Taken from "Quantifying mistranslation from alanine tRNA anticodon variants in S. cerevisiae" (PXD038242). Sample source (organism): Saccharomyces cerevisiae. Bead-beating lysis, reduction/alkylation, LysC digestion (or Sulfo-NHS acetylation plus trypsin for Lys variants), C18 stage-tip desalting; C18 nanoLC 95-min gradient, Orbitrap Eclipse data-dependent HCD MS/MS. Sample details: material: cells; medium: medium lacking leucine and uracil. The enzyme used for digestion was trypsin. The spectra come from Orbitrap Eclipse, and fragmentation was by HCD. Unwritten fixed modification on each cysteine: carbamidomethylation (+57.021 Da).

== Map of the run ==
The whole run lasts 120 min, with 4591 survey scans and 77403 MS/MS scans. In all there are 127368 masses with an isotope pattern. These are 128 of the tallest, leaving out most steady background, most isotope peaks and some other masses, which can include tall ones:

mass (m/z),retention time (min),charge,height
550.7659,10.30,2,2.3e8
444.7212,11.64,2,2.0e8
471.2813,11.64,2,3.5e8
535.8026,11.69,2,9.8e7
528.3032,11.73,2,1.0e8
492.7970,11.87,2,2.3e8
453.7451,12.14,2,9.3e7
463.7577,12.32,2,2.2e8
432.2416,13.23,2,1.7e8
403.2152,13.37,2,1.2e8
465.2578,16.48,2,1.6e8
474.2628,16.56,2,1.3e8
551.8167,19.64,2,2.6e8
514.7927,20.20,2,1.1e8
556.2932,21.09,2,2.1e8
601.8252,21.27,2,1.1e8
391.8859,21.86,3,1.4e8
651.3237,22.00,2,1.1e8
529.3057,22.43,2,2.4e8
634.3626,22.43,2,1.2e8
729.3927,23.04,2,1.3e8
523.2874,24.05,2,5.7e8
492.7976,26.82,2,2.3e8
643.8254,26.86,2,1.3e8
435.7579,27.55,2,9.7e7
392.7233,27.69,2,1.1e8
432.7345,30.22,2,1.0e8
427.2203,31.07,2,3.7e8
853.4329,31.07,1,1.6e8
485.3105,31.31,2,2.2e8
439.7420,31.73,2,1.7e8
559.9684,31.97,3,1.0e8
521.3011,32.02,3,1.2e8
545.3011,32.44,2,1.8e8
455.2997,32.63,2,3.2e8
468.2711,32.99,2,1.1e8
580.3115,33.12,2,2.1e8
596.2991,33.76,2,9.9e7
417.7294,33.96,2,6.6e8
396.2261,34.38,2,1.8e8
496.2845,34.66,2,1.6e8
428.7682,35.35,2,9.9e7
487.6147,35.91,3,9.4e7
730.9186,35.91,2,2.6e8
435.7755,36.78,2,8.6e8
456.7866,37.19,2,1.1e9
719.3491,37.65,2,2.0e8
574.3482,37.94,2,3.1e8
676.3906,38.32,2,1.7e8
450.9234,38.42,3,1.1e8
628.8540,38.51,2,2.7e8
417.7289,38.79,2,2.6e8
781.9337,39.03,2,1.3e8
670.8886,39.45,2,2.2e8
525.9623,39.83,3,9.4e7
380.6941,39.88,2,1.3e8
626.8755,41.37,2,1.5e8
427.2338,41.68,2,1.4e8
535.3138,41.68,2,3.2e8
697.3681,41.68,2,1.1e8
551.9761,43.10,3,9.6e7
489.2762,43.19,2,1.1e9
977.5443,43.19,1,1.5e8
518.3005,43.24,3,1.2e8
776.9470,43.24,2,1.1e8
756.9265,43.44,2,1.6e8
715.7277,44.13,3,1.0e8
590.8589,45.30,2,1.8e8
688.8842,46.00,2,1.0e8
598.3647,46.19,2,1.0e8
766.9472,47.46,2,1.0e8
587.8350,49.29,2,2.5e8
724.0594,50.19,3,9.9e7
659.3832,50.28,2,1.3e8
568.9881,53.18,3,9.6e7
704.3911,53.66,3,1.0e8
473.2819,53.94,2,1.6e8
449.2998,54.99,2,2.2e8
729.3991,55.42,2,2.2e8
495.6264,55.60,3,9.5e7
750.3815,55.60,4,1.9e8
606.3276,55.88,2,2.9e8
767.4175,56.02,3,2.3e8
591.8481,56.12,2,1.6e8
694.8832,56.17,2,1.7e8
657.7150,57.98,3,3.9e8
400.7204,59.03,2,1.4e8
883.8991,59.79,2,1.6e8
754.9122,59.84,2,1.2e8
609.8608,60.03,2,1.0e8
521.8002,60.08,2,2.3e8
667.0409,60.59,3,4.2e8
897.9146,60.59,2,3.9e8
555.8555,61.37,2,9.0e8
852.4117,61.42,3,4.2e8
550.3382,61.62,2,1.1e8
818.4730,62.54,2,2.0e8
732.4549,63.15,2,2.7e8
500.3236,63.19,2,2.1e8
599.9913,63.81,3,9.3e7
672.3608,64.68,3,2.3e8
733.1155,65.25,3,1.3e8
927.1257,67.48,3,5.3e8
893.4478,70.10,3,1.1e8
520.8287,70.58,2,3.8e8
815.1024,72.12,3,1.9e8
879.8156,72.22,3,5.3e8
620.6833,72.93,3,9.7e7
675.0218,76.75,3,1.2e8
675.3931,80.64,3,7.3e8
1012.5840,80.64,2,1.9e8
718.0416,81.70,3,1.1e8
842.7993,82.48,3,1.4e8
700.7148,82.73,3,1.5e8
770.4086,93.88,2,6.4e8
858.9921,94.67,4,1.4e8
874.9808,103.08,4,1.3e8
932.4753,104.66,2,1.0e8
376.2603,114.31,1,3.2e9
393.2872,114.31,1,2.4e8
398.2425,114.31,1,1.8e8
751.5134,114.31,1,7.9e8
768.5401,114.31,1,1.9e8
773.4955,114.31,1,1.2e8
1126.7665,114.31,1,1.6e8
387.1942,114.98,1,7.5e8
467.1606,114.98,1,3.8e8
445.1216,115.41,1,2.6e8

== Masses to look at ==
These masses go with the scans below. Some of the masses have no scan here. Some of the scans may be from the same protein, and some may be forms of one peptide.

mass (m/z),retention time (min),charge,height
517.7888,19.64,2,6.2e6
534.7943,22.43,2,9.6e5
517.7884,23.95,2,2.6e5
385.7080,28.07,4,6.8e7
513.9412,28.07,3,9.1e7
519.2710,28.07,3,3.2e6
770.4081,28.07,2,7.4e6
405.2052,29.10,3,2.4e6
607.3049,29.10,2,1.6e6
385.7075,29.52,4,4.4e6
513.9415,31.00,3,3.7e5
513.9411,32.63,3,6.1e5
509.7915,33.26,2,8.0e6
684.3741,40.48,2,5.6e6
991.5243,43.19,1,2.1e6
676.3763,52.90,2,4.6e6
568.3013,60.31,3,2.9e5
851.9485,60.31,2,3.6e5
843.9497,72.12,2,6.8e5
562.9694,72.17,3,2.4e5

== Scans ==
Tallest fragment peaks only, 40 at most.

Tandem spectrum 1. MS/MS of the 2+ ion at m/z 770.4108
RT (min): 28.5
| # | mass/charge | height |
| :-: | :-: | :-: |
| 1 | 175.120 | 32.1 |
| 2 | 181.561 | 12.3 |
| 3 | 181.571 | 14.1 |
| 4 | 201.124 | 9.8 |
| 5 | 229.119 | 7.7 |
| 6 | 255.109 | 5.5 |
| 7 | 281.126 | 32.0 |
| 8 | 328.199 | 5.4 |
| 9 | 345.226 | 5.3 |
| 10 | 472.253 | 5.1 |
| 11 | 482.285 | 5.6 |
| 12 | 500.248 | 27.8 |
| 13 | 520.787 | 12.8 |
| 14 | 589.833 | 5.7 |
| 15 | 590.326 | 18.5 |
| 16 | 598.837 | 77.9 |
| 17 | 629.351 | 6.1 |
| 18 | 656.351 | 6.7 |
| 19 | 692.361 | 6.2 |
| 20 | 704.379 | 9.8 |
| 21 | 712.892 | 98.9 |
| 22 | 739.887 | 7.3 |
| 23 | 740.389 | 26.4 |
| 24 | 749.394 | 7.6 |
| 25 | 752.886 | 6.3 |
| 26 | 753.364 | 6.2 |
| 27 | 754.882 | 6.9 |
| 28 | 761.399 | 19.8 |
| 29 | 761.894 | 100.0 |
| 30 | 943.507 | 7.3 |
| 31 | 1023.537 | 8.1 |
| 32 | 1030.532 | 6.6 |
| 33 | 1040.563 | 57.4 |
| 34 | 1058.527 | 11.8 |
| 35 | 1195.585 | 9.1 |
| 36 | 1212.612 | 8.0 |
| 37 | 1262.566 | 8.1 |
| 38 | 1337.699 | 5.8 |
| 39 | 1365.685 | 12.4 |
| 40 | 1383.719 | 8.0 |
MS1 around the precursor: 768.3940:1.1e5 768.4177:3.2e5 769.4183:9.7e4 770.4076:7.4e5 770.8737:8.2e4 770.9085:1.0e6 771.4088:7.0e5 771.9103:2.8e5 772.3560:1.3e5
Candidates, best first:
  DLDRPGSK(+42.01)FHK(+42.01)R (0.90)
Source protein: Large ribosomal subunit protein uL3 (RPL3, P14126)
Assigned peaks: 175.12 y1 | 201.12 a2 | 229.12 b2 | 328.20 y2-NH3 | 345.23 y2 | 472.25 y7^2 | 482.29 y3 | 500.25 b4 | 520.79 y8^2 | 589.83 y9-H2O^2 | 590.33 y9-NH3^2 | 598.84 y9^2 | 629.35 y4 | 656.35 y10^2 | 704.38 y11-NH3^2 | 712.89 y11^2 | 761.40 precursor-H2O^2 | 761.89 precursor-NH3^2 | 943.51 y7 | 1023.54 y8-NH3 | 1030.53 a9 | 1040.56 y8 | 1058.53 b9 | 1195.59 b10 | 1337.70 a11 | 1365.69 b11

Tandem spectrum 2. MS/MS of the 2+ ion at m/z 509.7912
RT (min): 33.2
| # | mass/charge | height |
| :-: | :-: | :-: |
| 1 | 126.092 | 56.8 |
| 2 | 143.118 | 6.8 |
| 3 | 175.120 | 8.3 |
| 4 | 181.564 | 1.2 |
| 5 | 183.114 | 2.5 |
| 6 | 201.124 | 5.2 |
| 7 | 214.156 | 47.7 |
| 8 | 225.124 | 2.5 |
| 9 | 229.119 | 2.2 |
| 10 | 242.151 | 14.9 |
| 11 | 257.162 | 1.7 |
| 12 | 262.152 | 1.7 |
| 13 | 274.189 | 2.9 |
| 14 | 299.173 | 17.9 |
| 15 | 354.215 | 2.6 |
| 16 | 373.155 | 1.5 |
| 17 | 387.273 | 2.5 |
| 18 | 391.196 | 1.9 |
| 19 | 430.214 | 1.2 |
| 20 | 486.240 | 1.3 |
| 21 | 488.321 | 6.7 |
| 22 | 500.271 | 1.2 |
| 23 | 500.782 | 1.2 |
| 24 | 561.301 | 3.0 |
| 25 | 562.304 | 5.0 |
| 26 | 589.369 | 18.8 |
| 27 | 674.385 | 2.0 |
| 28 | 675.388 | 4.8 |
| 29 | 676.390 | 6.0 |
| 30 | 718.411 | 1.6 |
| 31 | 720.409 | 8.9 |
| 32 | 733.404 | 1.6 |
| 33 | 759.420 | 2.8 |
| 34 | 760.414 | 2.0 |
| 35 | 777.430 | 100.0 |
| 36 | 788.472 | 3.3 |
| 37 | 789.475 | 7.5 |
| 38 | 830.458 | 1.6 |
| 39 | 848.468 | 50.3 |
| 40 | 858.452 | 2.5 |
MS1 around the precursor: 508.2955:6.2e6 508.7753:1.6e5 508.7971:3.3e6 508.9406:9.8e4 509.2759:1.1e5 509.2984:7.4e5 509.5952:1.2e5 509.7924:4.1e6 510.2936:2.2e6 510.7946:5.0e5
Candidates, best first:
  K(+42.01)AGMTTIVR (0.99)
Source protein: Large ribosomal subunit protein uL3 (RPL3, P14126)
Assigned peaks: 126.09 Imm-K(ac)-NH3 | 143.12 a1 | 175.12 y1 | 214.16 a2 | 225.12 b2-NH3 | 242.15 b2 | 257.16 y2-NH3 | 274.19 y2 | 299.17 b3 | 387.27 y3 | 430.21 b4 | 488.32 y4 | 500.78 precursor-H2O^2 | 589.37 y5 | 720.41 y6 | 759.42 y7-H2O | 777.43 y7 | 830.46 y8-H2O | 848.47 y8

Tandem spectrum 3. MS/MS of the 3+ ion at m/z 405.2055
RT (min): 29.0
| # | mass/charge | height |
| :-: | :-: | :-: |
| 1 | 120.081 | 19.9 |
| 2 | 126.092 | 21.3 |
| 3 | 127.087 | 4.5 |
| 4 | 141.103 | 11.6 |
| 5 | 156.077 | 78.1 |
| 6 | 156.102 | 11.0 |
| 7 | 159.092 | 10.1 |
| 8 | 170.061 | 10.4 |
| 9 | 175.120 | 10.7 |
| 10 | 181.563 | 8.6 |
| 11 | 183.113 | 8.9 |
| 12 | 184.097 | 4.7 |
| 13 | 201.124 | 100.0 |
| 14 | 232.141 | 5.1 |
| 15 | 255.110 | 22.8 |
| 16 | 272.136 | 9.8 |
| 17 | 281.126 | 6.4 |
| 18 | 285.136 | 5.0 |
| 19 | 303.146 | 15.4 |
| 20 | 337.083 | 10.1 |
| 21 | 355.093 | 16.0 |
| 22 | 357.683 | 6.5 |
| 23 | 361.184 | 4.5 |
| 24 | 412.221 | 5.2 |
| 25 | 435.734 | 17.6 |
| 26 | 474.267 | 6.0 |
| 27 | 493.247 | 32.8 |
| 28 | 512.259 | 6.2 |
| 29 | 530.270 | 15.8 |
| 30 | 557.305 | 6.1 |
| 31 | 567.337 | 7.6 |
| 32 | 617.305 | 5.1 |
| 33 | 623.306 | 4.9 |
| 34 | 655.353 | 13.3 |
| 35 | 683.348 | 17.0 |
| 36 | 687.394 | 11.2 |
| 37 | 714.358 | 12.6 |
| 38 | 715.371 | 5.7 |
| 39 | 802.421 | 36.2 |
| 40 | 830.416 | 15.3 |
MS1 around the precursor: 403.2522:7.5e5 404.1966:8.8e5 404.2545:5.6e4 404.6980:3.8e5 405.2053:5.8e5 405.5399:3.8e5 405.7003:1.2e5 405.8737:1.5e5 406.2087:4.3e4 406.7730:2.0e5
Relative to scan 1, the neutral mass is about 326.21 Da lighter. Moved by the same mass, divided by the ion's charge: scan 1's y3 to 156.08 (y1 here), y4 to 303.15 (y2 here), y7 to 617.31 (y5 here), y8 to 714.36 (y6 here), y8^2 to 357.68 (y6^2 here).
Candidates, best first:
  DLDRPGSK(+42.01)FH (0.99)
Source protein: Large ribosomal subunit protein uL3 (RPL3, P14126)
Assigned peaks: 120.08 Imm-F | 126.09 Imm-K(ac)-NH3 | 156.08 y1 | 201.12 a2 | 272.14 DR internal | 285.14 y2-H2O | 303.15 y2 | 357.68 y6^2 | 412.22 PGSK(+42.01) internal | 435.73 y7^2 | 493.25 y8^2 | 617.31 y5 | 714.36 y6

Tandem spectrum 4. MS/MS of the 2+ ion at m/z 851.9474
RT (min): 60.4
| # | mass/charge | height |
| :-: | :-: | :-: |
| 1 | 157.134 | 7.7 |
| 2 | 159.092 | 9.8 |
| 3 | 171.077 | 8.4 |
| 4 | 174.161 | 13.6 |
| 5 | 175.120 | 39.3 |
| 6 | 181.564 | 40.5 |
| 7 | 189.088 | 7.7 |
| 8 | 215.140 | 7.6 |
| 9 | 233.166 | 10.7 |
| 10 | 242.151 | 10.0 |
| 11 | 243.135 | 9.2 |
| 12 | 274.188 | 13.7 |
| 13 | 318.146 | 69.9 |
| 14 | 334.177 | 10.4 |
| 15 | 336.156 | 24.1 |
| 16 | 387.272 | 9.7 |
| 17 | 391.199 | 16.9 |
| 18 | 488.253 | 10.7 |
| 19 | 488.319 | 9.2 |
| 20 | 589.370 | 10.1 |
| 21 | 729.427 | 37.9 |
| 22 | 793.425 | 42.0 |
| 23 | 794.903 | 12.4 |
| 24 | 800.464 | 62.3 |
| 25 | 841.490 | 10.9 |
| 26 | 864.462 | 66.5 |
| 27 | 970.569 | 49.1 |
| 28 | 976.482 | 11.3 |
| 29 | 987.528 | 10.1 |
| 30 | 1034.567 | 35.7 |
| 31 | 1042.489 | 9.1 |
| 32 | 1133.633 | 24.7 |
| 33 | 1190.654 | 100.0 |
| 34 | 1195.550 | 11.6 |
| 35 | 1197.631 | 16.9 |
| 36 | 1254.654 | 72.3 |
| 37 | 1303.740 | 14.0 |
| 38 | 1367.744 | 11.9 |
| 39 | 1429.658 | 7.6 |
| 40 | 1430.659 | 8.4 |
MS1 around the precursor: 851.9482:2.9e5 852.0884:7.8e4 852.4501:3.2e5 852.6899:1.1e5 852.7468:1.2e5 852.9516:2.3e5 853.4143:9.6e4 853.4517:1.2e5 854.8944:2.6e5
Against scan 2, the neutral mass is about 684.31 Da heavier. Recurring here: that scan's y1, y2, y3, y4 and y5.
Candidates, best first:
  TSFLGYK(+42.01)AGM(+15.99)TTIVR (0.99)
Source protein: Large ribosomal subunit protein uL3 (RPL3, P14126)
Assigned peaks: 171.08 b2-H2O | 175.12 y1 | 189.09 b2 | 215.14 TI internal | 242.15 K(+42.01)A internal | 274.19 y2 | 318.15 b3-H2O | 334.18 YK(+42.01) internal | 336.16 b3 | 387.27 y3 | 391.20 GYK(+42.01) internal | 488.25 b5-H2O | 488.32 y4 | 589.37 y5 | 729.43 y7-CH4SO | 793.43 y7 | 800.46 y8-CH4SO | 864.46 y8 | 970.57 y9-CH4SO | 1034.57 y9 | 1133.63 y10-CH4SO | 1190.65 y11-CH4SO | 1197.63 y10 | 1254.65 y11 | 1303.74 y12-CH4SO | 1367.74 y12

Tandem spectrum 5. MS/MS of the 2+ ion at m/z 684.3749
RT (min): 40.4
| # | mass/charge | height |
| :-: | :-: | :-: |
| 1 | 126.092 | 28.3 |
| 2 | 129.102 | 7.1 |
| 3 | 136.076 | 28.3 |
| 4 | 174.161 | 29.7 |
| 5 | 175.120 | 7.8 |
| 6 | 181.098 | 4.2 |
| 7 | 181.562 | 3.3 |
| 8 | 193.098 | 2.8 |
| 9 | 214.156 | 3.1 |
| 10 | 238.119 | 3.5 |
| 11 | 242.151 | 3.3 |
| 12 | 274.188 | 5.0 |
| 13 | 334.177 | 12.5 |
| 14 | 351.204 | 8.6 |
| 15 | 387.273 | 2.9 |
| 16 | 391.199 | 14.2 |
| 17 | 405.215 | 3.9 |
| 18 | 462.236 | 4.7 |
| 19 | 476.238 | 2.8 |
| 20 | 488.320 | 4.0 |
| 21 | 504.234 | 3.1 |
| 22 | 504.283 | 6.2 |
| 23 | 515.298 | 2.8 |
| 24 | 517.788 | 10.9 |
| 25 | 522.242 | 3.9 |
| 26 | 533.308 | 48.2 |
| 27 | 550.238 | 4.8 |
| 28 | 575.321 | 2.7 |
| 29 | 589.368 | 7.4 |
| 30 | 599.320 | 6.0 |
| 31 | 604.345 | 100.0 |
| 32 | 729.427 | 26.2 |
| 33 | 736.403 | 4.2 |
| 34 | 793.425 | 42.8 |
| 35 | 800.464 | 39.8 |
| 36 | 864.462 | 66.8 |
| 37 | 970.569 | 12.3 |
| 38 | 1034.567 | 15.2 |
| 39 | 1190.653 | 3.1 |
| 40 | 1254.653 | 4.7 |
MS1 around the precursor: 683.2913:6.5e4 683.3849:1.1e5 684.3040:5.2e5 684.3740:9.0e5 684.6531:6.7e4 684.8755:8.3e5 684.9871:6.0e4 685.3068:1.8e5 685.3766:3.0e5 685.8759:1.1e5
Relative to scan 4, the neutral mass is about 335.14 Da lighter. The peaks in common include scan 4's y2, y3, y4, y5, y7, y8, y9 and y11.
Candidates, best first:
  LGYK(+42.01)AGM(+15.99)TTIVR (0.99)
Source protein: Large ribosomal subunit protein uL3 (RPL3, P14126)
Assigned peaks: 126.09 Imm-K(ac)-NH3 | 136.08 Imm-Y | 175.12 y1 | 274.19 y2 | 334.18 b3 | 387.27 y3 | 391.20 GYK(+42.01) internal | 405.22 YK(+42.01)A internal | 462.24 GYK(+42.01)A internal | 488.32 y4 | 504.28 b4 | 517.79 y9^2 | 575.32 b5 | 589.37 y5 | 599.32 y10^2 | 729.43 y7-CH4SO | 736.40 y6 | 793.43 y7 | 800.46 y8-CH4SO | 864.46 y8 | 970.57 y9-CH4SO | 1034.57 y9 | 1190.65 y11-CH4SO | 1254.65 y11

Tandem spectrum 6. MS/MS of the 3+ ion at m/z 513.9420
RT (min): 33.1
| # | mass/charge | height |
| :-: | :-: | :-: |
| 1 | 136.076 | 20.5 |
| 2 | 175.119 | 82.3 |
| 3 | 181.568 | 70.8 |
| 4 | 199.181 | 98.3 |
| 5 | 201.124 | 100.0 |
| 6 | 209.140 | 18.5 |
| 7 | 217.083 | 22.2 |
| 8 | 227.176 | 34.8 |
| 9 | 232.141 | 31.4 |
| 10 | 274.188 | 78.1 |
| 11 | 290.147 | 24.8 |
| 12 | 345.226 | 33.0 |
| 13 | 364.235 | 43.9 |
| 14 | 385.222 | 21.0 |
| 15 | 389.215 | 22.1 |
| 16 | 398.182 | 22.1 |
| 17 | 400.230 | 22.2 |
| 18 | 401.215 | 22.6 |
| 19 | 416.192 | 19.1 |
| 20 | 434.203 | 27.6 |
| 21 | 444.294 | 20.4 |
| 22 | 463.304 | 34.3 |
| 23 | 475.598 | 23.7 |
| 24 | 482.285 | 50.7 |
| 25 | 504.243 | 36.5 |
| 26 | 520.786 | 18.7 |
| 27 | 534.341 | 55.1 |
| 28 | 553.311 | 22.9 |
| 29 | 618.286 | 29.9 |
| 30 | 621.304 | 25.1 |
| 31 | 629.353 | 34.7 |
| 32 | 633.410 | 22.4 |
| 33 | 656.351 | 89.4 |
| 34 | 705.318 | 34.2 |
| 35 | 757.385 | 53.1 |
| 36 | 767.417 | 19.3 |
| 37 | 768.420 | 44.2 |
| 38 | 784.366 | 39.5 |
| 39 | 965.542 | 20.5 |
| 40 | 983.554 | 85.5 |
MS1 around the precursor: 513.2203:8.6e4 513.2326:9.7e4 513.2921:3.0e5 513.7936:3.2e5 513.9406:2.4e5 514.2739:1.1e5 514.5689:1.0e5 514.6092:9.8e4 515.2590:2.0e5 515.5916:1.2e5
Same neutral mass as scan 1, at another charge, but 5 min later. Shared peaks include scan 1's y1, y2, y3, y4, y8^2 and y10^2.
Candidates, best first:
  DLDRPGSK(+42.01)FHK(+42.01)R (0.90)
Source protein: Large ribosomal subunit protein uL3 (RPL3, P14126)
Assigned peaks: 175.12 y1 | 201.12 a2 | 290.15 b5-H2O^2 | 345.23 y2 | 385.22 LDR internal | 400.23 y5^2 | 475.60 y11^3 | 482.29 y3 | 520.79 y8^2 | 629.35 y4 | 656.35 y10^2

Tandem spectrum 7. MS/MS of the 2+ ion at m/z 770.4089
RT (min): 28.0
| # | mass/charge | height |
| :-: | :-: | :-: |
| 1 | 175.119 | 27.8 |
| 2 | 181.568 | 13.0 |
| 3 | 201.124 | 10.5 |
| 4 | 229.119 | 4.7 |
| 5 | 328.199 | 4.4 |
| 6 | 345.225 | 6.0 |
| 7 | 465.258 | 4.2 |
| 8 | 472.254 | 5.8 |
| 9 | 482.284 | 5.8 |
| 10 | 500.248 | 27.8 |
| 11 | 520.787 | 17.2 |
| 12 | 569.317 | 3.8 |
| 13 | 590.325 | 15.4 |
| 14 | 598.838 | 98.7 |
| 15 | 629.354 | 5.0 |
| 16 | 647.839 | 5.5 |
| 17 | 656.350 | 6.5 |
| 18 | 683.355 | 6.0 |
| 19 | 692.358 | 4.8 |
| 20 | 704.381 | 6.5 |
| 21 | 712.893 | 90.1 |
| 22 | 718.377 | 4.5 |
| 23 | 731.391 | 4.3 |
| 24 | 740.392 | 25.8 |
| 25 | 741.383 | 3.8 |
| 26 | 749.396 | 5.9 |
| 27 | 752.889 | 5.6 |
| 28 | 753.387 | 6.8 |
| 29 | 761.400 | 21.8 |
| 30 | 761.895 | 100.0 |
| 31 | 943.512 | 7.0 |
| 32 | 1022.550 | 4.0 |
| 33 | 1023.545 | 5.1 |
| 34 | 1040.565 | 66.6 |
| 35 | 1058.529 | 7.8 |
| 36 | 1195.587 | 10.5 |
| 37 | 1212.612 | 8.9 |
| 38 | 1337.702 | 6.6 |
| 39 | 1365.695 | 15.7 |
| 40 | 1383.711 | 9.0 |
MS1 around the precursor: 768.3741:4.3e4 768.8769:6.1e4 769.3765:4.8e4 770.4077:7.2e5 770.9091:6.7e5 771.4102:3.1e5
The same neutral mass as scan 6, in a different charge state, but 5 min earlier. Recurring here: scan 6's y1, y2, y3, y4, y8^2 and y10^2.
Candidates, best first:
  DLDRPGSK(+42.01)FHK(+42.01)R (0.90)
Source protein: Large ribosomal subunit protein uL3 (RPL3, P14126)
Assigned peaks: 175.12 y1 | 201.12 a2 | 229.12 b2 | 328.20 y2-NH3 | 345.23 y2 | 465.26 y3-NH3 | 472.25 a4 | 482.28 y3 | 500.25 b4 | 520.79 y8^2 | 590.33 y9-NH3^2 | 598.84 y9^2 | 629.35 y4 | 647.84 y10-NH3^2 | 656.35 y10^2 | 683.36 b11^2 | 704.38 y11-NH3^2 | 712.89 y11^2 | 761.40 precursor-H2O^2 | 761.90 precursor-NH3^2 | 943.51 y7 | 1022.55 y8-H2O | 1023.55 y8-NH3 | 1040.57 y8 | 1058.53 b9 | 1195.59 b10 | 1337.70 a11 | 1365.70 b11

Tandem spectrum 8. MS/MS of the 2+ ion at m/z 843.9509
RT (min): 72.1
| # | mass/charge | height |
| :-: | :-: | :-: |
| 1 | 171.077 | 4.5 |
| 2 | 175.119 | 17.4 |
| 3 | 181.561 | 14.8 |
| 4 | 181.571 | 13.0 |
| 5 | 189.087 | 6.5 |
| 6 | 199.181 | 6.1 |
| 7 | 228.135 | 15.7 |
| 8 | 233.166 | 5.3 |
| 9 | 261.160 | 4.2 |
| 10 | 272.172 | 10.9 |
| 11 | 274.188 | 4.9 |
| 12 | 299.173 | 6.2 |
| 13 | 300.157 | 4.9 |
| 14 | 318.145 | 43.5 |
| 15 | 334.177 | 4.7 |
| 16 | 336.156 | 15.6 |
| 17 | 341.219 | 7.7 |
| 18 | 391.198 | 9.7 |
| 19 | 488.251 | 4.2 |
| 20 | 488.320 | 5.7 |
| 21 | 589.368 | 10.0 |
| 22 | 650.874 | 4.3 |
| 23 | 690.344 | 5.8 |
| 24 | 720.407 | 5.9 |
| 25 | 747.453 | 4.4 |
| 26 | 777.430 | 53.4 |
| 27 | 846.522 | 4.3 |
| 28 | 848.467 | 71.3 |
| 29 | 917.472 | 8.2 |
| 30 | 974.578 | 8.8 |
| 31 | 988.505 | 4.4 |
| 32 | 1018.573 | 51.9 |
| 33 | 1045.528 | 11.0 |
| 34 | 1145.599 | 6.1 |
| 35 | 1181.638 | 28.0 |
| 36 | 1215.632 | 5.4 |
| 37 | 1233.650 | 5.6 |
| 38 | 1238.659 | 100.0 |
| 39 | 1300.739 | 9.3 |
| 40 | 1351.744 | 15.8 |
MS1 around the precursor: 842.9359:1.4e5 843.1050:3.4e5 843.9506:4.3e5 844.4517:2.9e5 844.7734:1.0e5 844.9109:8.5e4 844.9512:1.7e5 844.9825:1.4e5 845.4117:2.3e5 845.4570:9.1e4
Compared with scan 4, this peptide measures about 15.99 Da lighter. The peaks in common include scan 4's b2, b3, y1, y2, y4 and y5. Moved by the same mass: scan 4's y7 to 777.43, y8 to 848.47, y9 to 1018.57, y10 to 1181.64, y11 to 1238.66.
Candidates, best first:
  TSFLGYK(+42.01)AGMTTIVR (0.99)
Source protein: Large ribosomal subunit protein uL3 (RPL3, P14126)
Assigned peaks: 171.08 b2-H2O | 175.12 y1 | 189.09 b2 | 233.17 FL-CO internal | 261.16 FL internal | 274.19 y2 | 299.17 K(+42.01)AG internal | 318.15 b3-H2O | 334.18 YK(+42.01) internal | 336.16 b3 | 391.20 GYK(+42.01) internal | 488.25 b5-H2O | 488.32 y4 | 589.37 y5 | 720.41 y6 | 777.43 y7 | 848.47 y8 | 1018.57 y9 | 1181.64 y10 | 1238.66 y11 | 1351.74 y12

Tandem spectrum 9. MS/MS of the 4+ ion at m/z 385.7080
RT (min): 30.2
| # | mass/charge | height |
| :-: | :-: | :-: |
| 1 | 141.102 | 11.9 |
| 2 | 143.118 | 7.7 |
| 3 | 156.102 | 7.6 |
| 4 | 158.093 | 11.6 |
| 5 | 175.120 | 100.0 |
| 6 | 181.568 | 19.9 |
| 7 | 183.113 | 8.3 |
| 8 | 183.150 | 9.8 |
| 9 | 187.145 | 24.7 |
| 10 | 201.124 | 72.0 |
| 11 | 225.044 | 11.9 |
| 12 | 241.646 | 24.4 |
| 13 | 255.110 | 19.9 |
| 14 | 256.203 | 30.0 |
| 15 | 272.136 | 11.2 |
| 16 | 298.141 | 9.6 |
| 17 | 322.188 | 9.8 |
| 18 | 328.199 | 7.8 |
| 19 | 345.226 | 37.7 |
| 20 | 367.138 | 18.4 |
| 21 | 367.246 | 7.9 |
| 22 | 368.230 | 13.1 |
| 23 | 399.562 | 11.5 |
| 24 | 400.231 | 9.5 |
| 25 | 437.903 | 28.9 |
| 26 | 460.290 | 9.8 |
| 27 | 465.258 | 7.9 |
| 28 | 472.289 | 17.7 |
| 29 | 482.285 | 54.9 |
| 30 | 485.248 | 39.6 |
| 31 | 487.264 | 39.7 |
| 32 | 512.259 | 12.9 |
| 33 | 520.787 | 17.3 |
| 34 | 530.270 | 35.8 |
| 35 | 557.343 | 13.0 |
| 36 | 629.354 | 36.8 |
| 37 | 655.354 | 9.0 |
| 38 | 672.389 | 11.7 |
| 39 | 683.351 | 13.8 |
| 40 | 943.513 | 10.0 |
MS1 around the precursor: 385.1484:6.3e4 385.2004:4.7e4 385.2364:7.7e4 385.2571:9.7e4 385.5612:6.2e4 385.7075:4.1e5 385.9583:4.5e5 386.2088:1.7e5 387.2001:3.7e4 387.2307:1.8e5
The same neutral mass as scan 7, at another charge, but 2 min later. Shared peaks include scan 7's b11^2, y1, y2, y3, y4, y7 and y8^2.
Candidates, best first:
  DLDRPGSK(+42.01)FHK(+42.01)R (0.90)
Source protein: Large ribosomal subunit protein uL3 (RPL3, P14126)
Assigned peaks: 143.12 Imm-K(ac) | 158.09 y1-NH3 | 175.12 y1 | 201.12 a2 | 241.65 y3^2 | 272.14 DR internal | 328.20 y2-NH3 | 345.23 y2 | 399.56 y9^3 | 400.23 y5^2 | 437.90 y10^3 | 465.26 y3-NH3 | 482.29 y3 | 520.79 y8^2 | 629.35 y4 | 683.35 b11^2 | 943.51 y7

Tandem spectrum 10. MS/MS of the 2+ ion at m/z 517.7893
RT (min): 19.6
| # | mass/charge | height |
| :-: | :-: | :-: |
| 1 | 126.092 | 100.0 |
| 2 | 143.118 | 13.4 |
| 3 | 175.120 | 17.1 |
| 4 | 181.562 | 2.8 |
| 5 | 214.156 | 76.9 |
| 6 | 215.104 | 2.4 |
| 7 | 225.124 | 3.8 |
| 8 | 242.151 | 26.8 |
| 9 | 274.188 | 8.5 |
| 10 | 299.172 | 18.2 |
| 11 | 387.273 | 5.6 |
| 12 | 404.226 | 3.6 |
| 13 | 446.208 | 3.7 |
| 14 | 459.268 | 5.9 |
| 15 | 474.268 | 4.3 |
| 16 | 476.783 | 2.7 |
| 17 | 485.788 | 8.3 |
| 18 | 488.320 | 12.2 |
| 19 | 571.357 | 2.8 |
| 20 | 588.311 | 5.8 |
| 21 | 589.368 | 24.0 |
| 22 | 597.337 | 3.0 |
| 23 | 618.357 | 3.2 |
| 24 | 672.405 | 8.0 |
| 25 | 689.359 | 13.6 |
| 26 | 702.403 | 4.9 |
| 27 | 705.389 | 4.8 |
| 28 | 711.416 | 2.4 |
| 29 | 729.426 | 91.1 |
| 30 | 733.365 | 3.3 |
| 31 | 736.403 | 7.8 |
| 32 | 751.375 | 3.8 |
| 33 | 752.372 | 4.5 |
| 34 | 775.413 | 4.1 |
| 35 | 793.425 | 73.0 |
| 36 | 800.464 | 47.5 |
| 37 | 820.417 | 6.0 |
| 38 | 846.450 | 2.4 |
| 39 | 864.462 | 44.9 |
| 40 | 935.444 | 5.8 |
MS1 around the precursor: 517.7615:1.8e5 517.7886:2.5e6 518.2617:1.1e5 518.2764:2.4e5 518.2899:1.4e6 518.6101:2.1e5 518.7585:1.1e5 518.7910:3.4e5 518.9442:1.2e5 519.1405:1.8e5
Against scan 2, the neutral mass is about 16.00 Da heavier. Shared peaks include scan 2's b2, b3, y1, y2, y3, y4 and y5. Moved by the same mass: scan 2's b4 to 446.21, y6 to 736.40, y7 to 793.43, y8 to 864.46.
Candidates, best first:
  K(+42.01)AGM(+15.99)TTIVR (0.99)
Source protein: Large ribosomal subunit protein uL3 (RPL3, P14126)
Assigned peaks: 126.09 Imm-K(ac)-NH3 | 143.12 a1 | 175.12 y1 | 214.16 a2 | 225.12 b2-NH3 | 242.15 b2 | 274.19 y2 | 299.17 b3 | 387.27 y3 | 446.21 b4 | 485.79 precursor-CH4SO^2 | 488.32 y4 | 571.36 y5-H2O | 589.37 y5 | 672.41 y6-CH4SO | 729.43 y7-CH4SO | 736.40 y6 | 775.41 y7-H2O | 793.43 y7 | 800.46 y8-CH4SO | 846.45 y8-H2O | 864.46 y8

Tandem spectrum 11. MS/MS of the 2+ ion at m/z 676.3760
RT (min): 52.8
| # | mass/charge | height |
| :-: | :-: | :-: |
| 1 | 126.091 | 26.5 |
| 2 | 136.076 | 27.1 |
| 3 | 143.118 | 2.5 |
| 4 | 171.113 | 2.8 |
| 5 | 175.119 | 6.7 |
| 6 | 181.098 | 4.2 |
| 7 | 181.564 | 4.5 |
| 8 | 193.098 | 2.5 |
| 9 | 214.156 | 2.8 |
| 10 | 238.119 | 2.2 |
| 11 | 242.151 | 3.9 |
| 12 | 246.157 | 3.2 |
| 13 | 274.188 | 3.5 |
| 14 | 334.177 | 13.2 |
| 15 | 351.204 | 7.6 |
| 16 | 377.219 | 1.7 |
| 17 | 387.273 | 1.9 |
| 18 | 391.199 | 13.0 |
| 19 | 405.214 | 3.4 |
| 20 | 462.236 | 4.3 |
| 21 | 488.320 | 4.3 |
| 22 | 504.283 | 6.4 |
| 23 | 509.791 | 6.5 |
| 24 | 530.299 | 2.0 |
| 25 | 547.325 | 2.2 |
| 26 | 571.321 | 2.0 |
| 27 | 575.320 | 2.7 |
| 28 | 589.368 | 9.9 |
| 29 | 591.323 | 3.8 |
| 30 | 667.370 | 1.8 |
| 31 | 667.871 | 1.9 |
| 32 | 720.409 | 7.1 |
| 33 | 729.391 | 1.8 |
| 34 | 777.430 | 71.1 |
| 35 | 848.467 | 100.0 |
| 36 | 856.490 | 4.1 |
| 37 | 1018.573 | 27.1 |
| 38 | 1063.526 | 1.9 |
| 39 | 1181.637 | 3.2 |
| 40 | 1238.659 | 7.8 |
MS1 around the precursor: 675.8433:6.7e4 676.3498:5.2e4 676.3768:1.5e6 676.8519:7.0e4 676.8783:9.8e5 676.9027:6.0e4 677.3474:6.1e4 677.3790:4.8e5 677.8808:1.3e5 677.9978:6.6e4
Against scan 5, the neutral mass is about 16.00 Da lighter. Recurring here: that scan's b3, b4, b5, y1, y2, y3, y4 and y5. Shifted by that mass, divided by the ion's charge: scan 5's y6 to 720.41, y7 to 777.43, y8 to 848.47, y9 to 1018.57, y9^2 to 509.79.
Candidates, best first:
  LGYK(+42.01)AGMTTIVR (0.99)
Source protein: Large ribosomal subunit protein uL3 (RPL3, P14126)
Assigned peaks: 126.09 Imm-K(ac)-NH3 | 136.08 Imm-Y | 143.12 a2 | 171.11 b2 | 175.12 y1 | 214.16 K(+42.01)A-CO internal | 242.15 K(+42.01)A internal | 274.19 y2 | 334.18 b3 | 387.27 y3 | 391.20 GYK(+42.01) internal | 405.21 YK(+42.01)A internal | 462.24 GYK(+42.01)A internal | 488.32 y4 | 504.28 b4 | 509.79 y9^2 | 547.33 a5 | 575.32 b5 | 589.37 y5 | 591.32 y10^2 | 667.37 precursor-H2O^2 | 667.87 precursor-H2O^2 isotope | 720.41 y6 | 777.43 y7 | 848.47 y8 | 1018.57 y9 | 1181.64 y10 | 1238.66 y11

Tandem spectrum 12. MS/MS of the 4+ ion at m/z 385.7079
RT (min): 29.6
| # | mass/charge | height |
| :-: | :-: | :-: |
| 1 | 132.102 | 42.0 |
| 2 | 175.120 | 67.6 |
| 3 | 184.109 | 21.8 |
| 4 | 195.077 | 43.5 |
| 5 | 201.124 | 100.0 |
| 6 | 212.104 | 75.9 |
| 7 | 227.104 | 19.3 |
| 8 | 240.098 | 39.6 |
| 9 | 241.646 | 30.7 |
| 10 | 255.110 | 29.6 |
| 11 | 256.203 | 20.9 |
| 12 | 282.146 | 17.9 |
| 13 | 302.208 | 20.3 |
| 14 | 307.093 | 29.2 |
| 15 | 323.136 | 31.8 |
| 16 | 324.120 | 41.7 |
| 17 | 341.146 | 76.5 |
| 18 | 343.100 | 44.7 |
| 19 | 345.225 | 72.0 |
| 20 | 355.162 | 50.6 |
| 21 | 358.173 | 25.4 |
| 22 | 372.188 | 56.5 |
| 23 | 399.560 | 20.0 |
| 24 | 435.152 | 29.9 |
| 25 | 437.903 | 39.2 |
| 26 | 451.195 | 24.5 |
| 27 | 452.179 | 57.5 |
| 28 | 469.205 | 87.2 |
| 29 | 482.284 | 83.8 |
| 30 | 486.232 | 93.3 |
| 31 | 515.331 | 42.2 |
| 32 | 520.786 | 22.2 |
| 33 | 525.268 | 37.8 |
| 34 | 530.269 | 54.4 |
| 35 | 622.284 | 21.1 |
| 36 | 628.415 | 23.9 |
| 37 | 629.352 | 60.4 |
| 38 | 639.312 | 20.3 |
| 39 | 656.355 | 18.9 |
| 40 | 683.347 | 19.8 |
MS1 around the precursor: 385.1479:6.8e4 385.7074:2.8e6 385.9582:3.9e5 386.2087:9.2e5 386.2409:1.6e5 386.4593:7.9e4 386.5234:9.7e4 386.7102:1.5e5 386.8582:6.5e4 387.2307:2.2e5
Same precursor as scan 9. Shared peaks include scan 9's y1, y2, y3, y3^2, y4, y8^2, y9^3 and y10^3.
Candidates, best first:
  DLDRPGSK(+42.01)FHK(+42.01)R (0.80)
Source protein: Large ribosomal subunit protein uL3 (RPL3, P14126), if the peptide is right
Assigned peaks: 175.12 y1 | 201.12 a2 | 241.65 y3^2 | 345.23 y2 | 399.56 y9^3 | 437.90 y10^3 | 482.28 y3 | 520.79 y8^2 | 629.35 y4 | 656.36 y10^2 | 683.35 b11^2

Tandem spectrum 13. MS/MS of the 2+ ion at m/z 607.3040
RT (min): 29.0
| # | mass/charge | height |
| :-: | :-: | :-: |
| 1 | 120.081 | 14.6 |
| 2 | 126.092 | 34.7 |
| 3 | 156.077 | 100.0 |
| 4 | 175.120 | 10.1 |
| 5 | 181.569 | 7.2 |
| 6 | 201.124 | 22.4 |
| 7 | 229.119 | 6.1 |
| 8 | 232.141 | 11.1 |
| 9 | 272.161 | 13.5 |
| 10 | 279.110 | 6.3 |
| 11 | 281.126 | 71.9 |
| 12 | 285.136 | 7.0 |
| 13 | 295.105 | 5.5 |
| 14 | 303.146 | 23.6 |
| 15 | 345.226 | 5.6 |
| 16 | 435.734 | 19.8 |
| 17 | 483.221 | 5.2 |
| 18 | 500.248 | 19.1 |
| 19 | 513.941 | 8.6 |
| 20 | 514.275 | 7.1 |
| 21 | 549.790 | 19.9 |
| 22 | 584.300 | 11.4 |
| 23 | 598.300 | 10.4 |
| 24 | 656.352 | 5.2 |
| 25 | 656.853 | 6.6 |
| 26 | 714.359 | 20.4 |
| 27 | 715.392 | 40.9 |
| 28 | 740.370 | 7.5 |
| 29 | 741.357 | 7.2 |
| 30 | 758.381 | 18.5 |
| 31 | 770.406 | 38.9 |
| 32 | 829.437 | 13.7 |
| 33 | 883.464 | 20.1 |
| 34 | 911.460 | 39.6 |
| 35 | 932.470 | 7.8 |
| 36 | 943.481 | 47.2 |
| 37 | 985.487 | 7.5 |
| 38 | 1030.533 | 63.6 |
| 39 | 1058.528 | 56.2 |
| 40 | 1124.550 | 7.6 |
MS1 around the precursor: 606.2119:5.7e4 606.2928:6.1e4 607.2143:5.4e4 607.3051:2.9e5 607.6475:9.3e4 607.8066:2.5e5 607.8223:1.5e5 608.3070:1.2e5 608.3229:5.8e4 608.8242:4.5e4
The same neutral mass as scan 3, at another charge and at about the same time. Shared peaks include that scan's y1, y2, y6 and y7^2.
Candidates, best first:
  DLDRPGSK(+42.01)FH (0.99)
Source protein: Large ribosomal subunit protein uL3 (RPL3, P14126)
Assigned peaks: 120.08 Imm-F | 126.09 Imm-K(ac)-NH3 | 156.08 y1 | 201.12 a2 | 229.12 b2 | 285.14 y2-H2O | 303.15 y2 | 435.73 y7^2 | 483.22 b4-NH3 | 500.25 b4 | 549.79 y9^2 | 598.30 precursor-H2O^2 | 714.36 y6 | 741.36 b7 | 883.46 a8 | 911.46 b8 | 985.49 y8 | 1030.53 a9 | 1058.53 b9

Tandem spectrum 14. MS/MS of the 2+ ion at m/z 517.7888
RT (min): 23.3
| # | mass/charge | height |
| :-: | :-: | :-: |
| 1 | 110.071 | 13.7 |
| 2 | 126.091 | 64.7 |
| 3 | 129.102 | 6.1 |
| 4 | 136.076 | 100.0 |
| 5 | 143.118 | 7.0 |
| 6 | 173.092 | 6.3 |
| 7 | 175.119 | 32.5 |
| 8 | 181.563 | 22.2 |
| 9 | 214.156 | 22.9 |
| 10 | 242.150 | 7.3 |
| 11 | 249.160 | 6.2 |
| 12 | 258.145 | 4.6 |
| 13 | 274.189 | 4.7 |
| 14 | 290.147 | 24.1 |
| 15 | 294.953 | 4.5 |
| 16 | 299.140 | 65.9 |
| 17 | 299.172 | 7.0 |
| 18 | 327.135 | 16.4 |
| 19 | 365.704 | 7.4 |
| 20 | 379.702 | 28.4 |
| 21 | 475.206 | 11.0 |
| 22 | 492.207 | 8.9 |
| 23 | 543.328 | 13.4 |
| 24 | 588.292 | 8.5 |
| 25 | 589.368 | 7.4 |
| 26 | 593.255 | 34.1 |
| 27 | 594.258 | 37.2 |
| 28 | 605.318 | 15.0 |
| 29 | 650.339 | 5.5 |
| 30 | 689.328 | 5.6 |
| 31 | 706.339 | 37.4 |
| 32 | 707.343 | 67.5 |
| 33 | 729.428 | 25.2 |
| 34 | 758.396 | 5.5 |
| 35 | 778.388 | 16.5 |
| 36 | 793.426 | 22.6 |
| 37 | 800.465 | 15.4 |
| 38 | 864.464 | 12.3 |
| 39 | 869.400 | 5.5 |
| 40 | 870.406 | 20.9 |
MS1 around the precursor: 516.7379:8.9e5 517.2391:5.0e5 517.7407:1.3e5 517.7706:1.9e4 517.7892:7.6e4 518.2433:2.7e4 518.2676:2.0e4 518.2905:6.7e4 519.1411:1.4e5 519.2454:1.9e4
The same precursor as scan 10, but 4 min later. Recurring here: scan 10's b2, b3, y1, y2, y5, y7 and y8.
Candidates, best first:
  K(+42.01)AGM(+15.99)TTIVR (0.90)
Source protein: Large ribosomal subunit protein uL3 (RPL3, P14126)
Assigned peaks: 126.09 Imm-K(ac)-NH3 | 143.12 a1 | 175.12 y1 | 214.16 a2 | 242.15 b2 | 274.19 y2 | 299.17 b3 | 589.37 y5 | 729.43 y7-CH4SO | 793.43 y7 | 800.47 y8-CH4SO | 864.46 y8

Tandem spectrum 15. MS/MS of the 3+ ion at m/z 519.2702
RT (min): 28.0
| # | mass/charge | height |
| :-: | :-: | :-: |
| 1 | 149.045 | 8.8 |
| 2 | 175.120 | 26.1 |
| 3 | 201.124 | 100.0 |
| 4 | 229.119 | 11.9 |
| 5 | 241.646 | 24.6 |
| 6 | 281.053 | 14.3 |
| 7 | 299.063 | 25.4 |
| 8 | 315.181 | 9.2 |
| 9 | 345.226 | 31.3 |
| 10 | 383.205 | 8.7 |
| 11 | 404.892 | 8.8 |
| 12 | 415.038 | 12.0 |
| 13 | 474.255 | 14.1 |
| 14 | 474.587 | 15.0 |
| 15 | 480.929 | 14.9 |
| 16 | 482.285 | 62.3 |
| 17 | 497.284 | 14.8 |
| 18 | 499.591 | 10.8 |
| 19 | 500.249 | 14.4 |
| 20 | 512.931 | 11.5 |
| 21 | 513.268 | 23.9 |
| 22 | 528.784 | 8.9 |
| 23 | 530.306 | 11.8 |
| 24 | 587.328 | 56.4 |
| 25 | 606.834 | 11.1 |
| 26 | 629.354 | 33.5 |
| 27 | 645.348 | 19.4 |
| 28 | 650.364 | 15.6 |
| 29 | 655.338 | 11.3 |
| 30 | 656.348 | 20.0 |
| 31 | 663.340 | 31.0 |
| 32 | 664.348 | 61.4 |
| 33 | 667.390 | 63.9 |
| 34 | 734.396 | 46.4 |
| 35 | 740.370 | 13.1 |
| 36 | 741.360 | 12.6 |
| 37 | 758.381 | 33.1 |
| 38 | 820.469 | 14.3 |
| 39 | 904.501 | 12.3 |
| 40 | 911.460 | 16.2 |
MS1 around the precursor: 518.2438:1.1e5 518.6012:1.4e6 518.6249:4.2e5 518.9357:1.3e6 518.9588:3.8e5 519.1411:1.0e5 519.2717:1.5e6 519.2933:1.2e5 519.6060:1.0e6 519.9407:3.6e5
Candidates, best first:
  DLDRPGSK(+100.02)FHKR (0.35)
Source protein: Large ribosomal subunit protein uL3 (RPL3, P14126), if the peptide is right
Assigned peaks: 175.12 y1 | 201.12 a2 | 229.12 b2 | 404.89 y9^3 | 480.93 y11^3 | 500.25 b4 | 513.27 precursor-H2O^3 | 528.78 y8^2 | 606.83 y9^2 | 655.34 y10-H2O^2 | 664.35 y10^2 | 741.36 b7

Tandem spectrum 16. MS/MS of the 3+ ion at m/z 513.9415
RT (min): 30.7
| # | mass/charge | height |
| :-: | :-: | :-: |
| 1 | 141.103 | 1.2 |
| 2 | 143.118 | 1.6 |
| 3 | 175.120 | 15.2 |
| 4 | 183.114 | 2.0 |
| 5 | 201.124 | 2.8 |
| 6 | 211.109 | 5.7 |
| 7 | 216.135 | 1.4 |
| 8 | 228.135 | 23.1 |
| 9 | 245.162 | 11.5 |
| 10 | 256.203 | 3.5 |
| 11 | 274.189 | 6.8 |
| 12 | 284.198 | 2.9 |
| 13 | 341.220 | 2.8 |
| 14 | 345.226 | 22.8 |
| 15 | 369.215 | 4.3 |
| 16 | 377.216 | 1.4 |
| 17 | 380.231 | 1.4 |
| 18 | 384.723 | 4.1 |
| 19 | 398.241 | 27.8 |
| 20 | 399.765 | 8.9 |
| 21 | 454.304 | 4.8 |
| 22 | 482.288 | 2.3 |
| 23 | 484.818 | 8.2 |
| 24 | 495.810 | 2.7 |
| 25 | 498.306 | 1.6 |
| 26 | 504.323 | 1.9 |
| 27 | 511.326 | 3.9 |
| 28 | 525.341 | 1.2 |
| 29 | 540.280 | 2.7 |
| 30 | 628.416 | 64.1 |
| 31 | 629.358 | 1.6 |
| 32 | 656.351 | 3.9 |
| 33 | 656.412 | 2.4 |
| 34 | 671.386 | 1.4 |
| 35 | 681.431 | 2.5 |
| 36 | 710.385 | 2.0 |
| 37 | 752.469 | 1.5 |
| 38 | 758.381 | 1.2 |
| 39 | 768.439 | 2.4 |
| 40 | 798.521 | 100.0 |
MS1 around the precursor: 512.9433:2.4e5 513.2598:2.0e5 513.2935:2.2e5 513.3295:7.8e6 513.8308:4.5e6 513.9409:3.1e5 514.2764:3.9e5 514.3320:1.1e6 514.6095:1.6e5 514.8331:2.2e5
Candidates, best first:
  DLDRPGSK(+42.01)FHK(+42.01)R (0.35)
Source protein: Large ribosomal subunit protein uL3 (RPL3, P14126), if the peptide is right
Assigned peaks: 143.12 Imm-K(ac) | 175.12 y1 | 201.12 a2 | 211.11 b2-H2O | 345.23 y2 | 482.29 y3 | 629.36 y4 | 656.35 y10^2

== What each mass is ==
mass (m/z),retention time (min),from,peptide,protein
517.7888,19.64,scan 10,K(+42.01)AGM(+15.99)TTIVR,RPL3
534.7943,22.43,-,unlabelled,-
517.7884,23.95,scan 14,K(+42.01)AGM(+15.99)TTIVR,RPL3
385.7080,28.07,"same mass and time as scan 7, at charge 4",DLDRPGSK(+42.01)FHK(+42.01)R,RPL3
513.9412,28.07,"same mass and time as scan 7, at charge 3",DLDRPGSK(+42.01)FHK(+42.01)R,RPL3
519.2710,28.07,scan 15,DLDRPGSK(+100.02)FHKR (only a guess),"RPL3, if the peptide is right"
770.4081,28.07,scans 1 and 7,DLDRPGSK(+42.01)FHK(+42.01)R,RPL3
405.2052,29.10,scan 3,DLDRPGSK(+42.01)FH,RPL3
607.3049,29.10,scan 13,DLDRPGSK(+42.01)FH,RPL3
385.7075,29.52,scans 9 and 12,DLDRPGSK(+42.01)FHK(+42.01)R,RPL3
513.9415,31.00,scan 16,DLDRPGSK(+42.01)FHK(+42.01)R (only a guess),"RPL3, if the peptide is right"
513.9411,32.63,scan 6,DLDRPGSK(+42.01)FHK(+42.01)R,RPL3
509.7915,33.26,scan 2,K(+42.01)AGMTTIVR,RPL3
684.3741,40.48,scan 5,LGYK(+42.01)AGM(+15.99)TTIVR,RPL3
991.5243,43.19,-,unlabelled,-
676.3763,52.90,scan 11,LGYK(+42.01)AGMTTIVR,RPL3
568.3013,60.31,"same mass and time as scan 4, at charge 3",TSFLGYK(+42.01)AGM(+15.99)TTIVR,RPL3
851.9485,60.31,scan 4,TSFLGYK(+42.01)AGM(+15.99)TTIVR,RPL3
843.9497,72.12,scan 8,TSFLGYK(+42.01)AGMTTIVR,RPL3
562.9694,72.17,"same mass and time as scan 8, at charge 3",TSFLGYK(+42.01)AGMTTIVR,RPL3

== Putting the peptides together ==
- Scans 1, 2, 3, 4, 5, 6, 7, 8, 9, 10, 11, 13 and 14: 5 peptides of Large ribosomal subunit protein uL3 (RPL3, P14126). These scans cover residues 44-70 of its 387 residues. Scans 12, 15 and 16 may belong here too.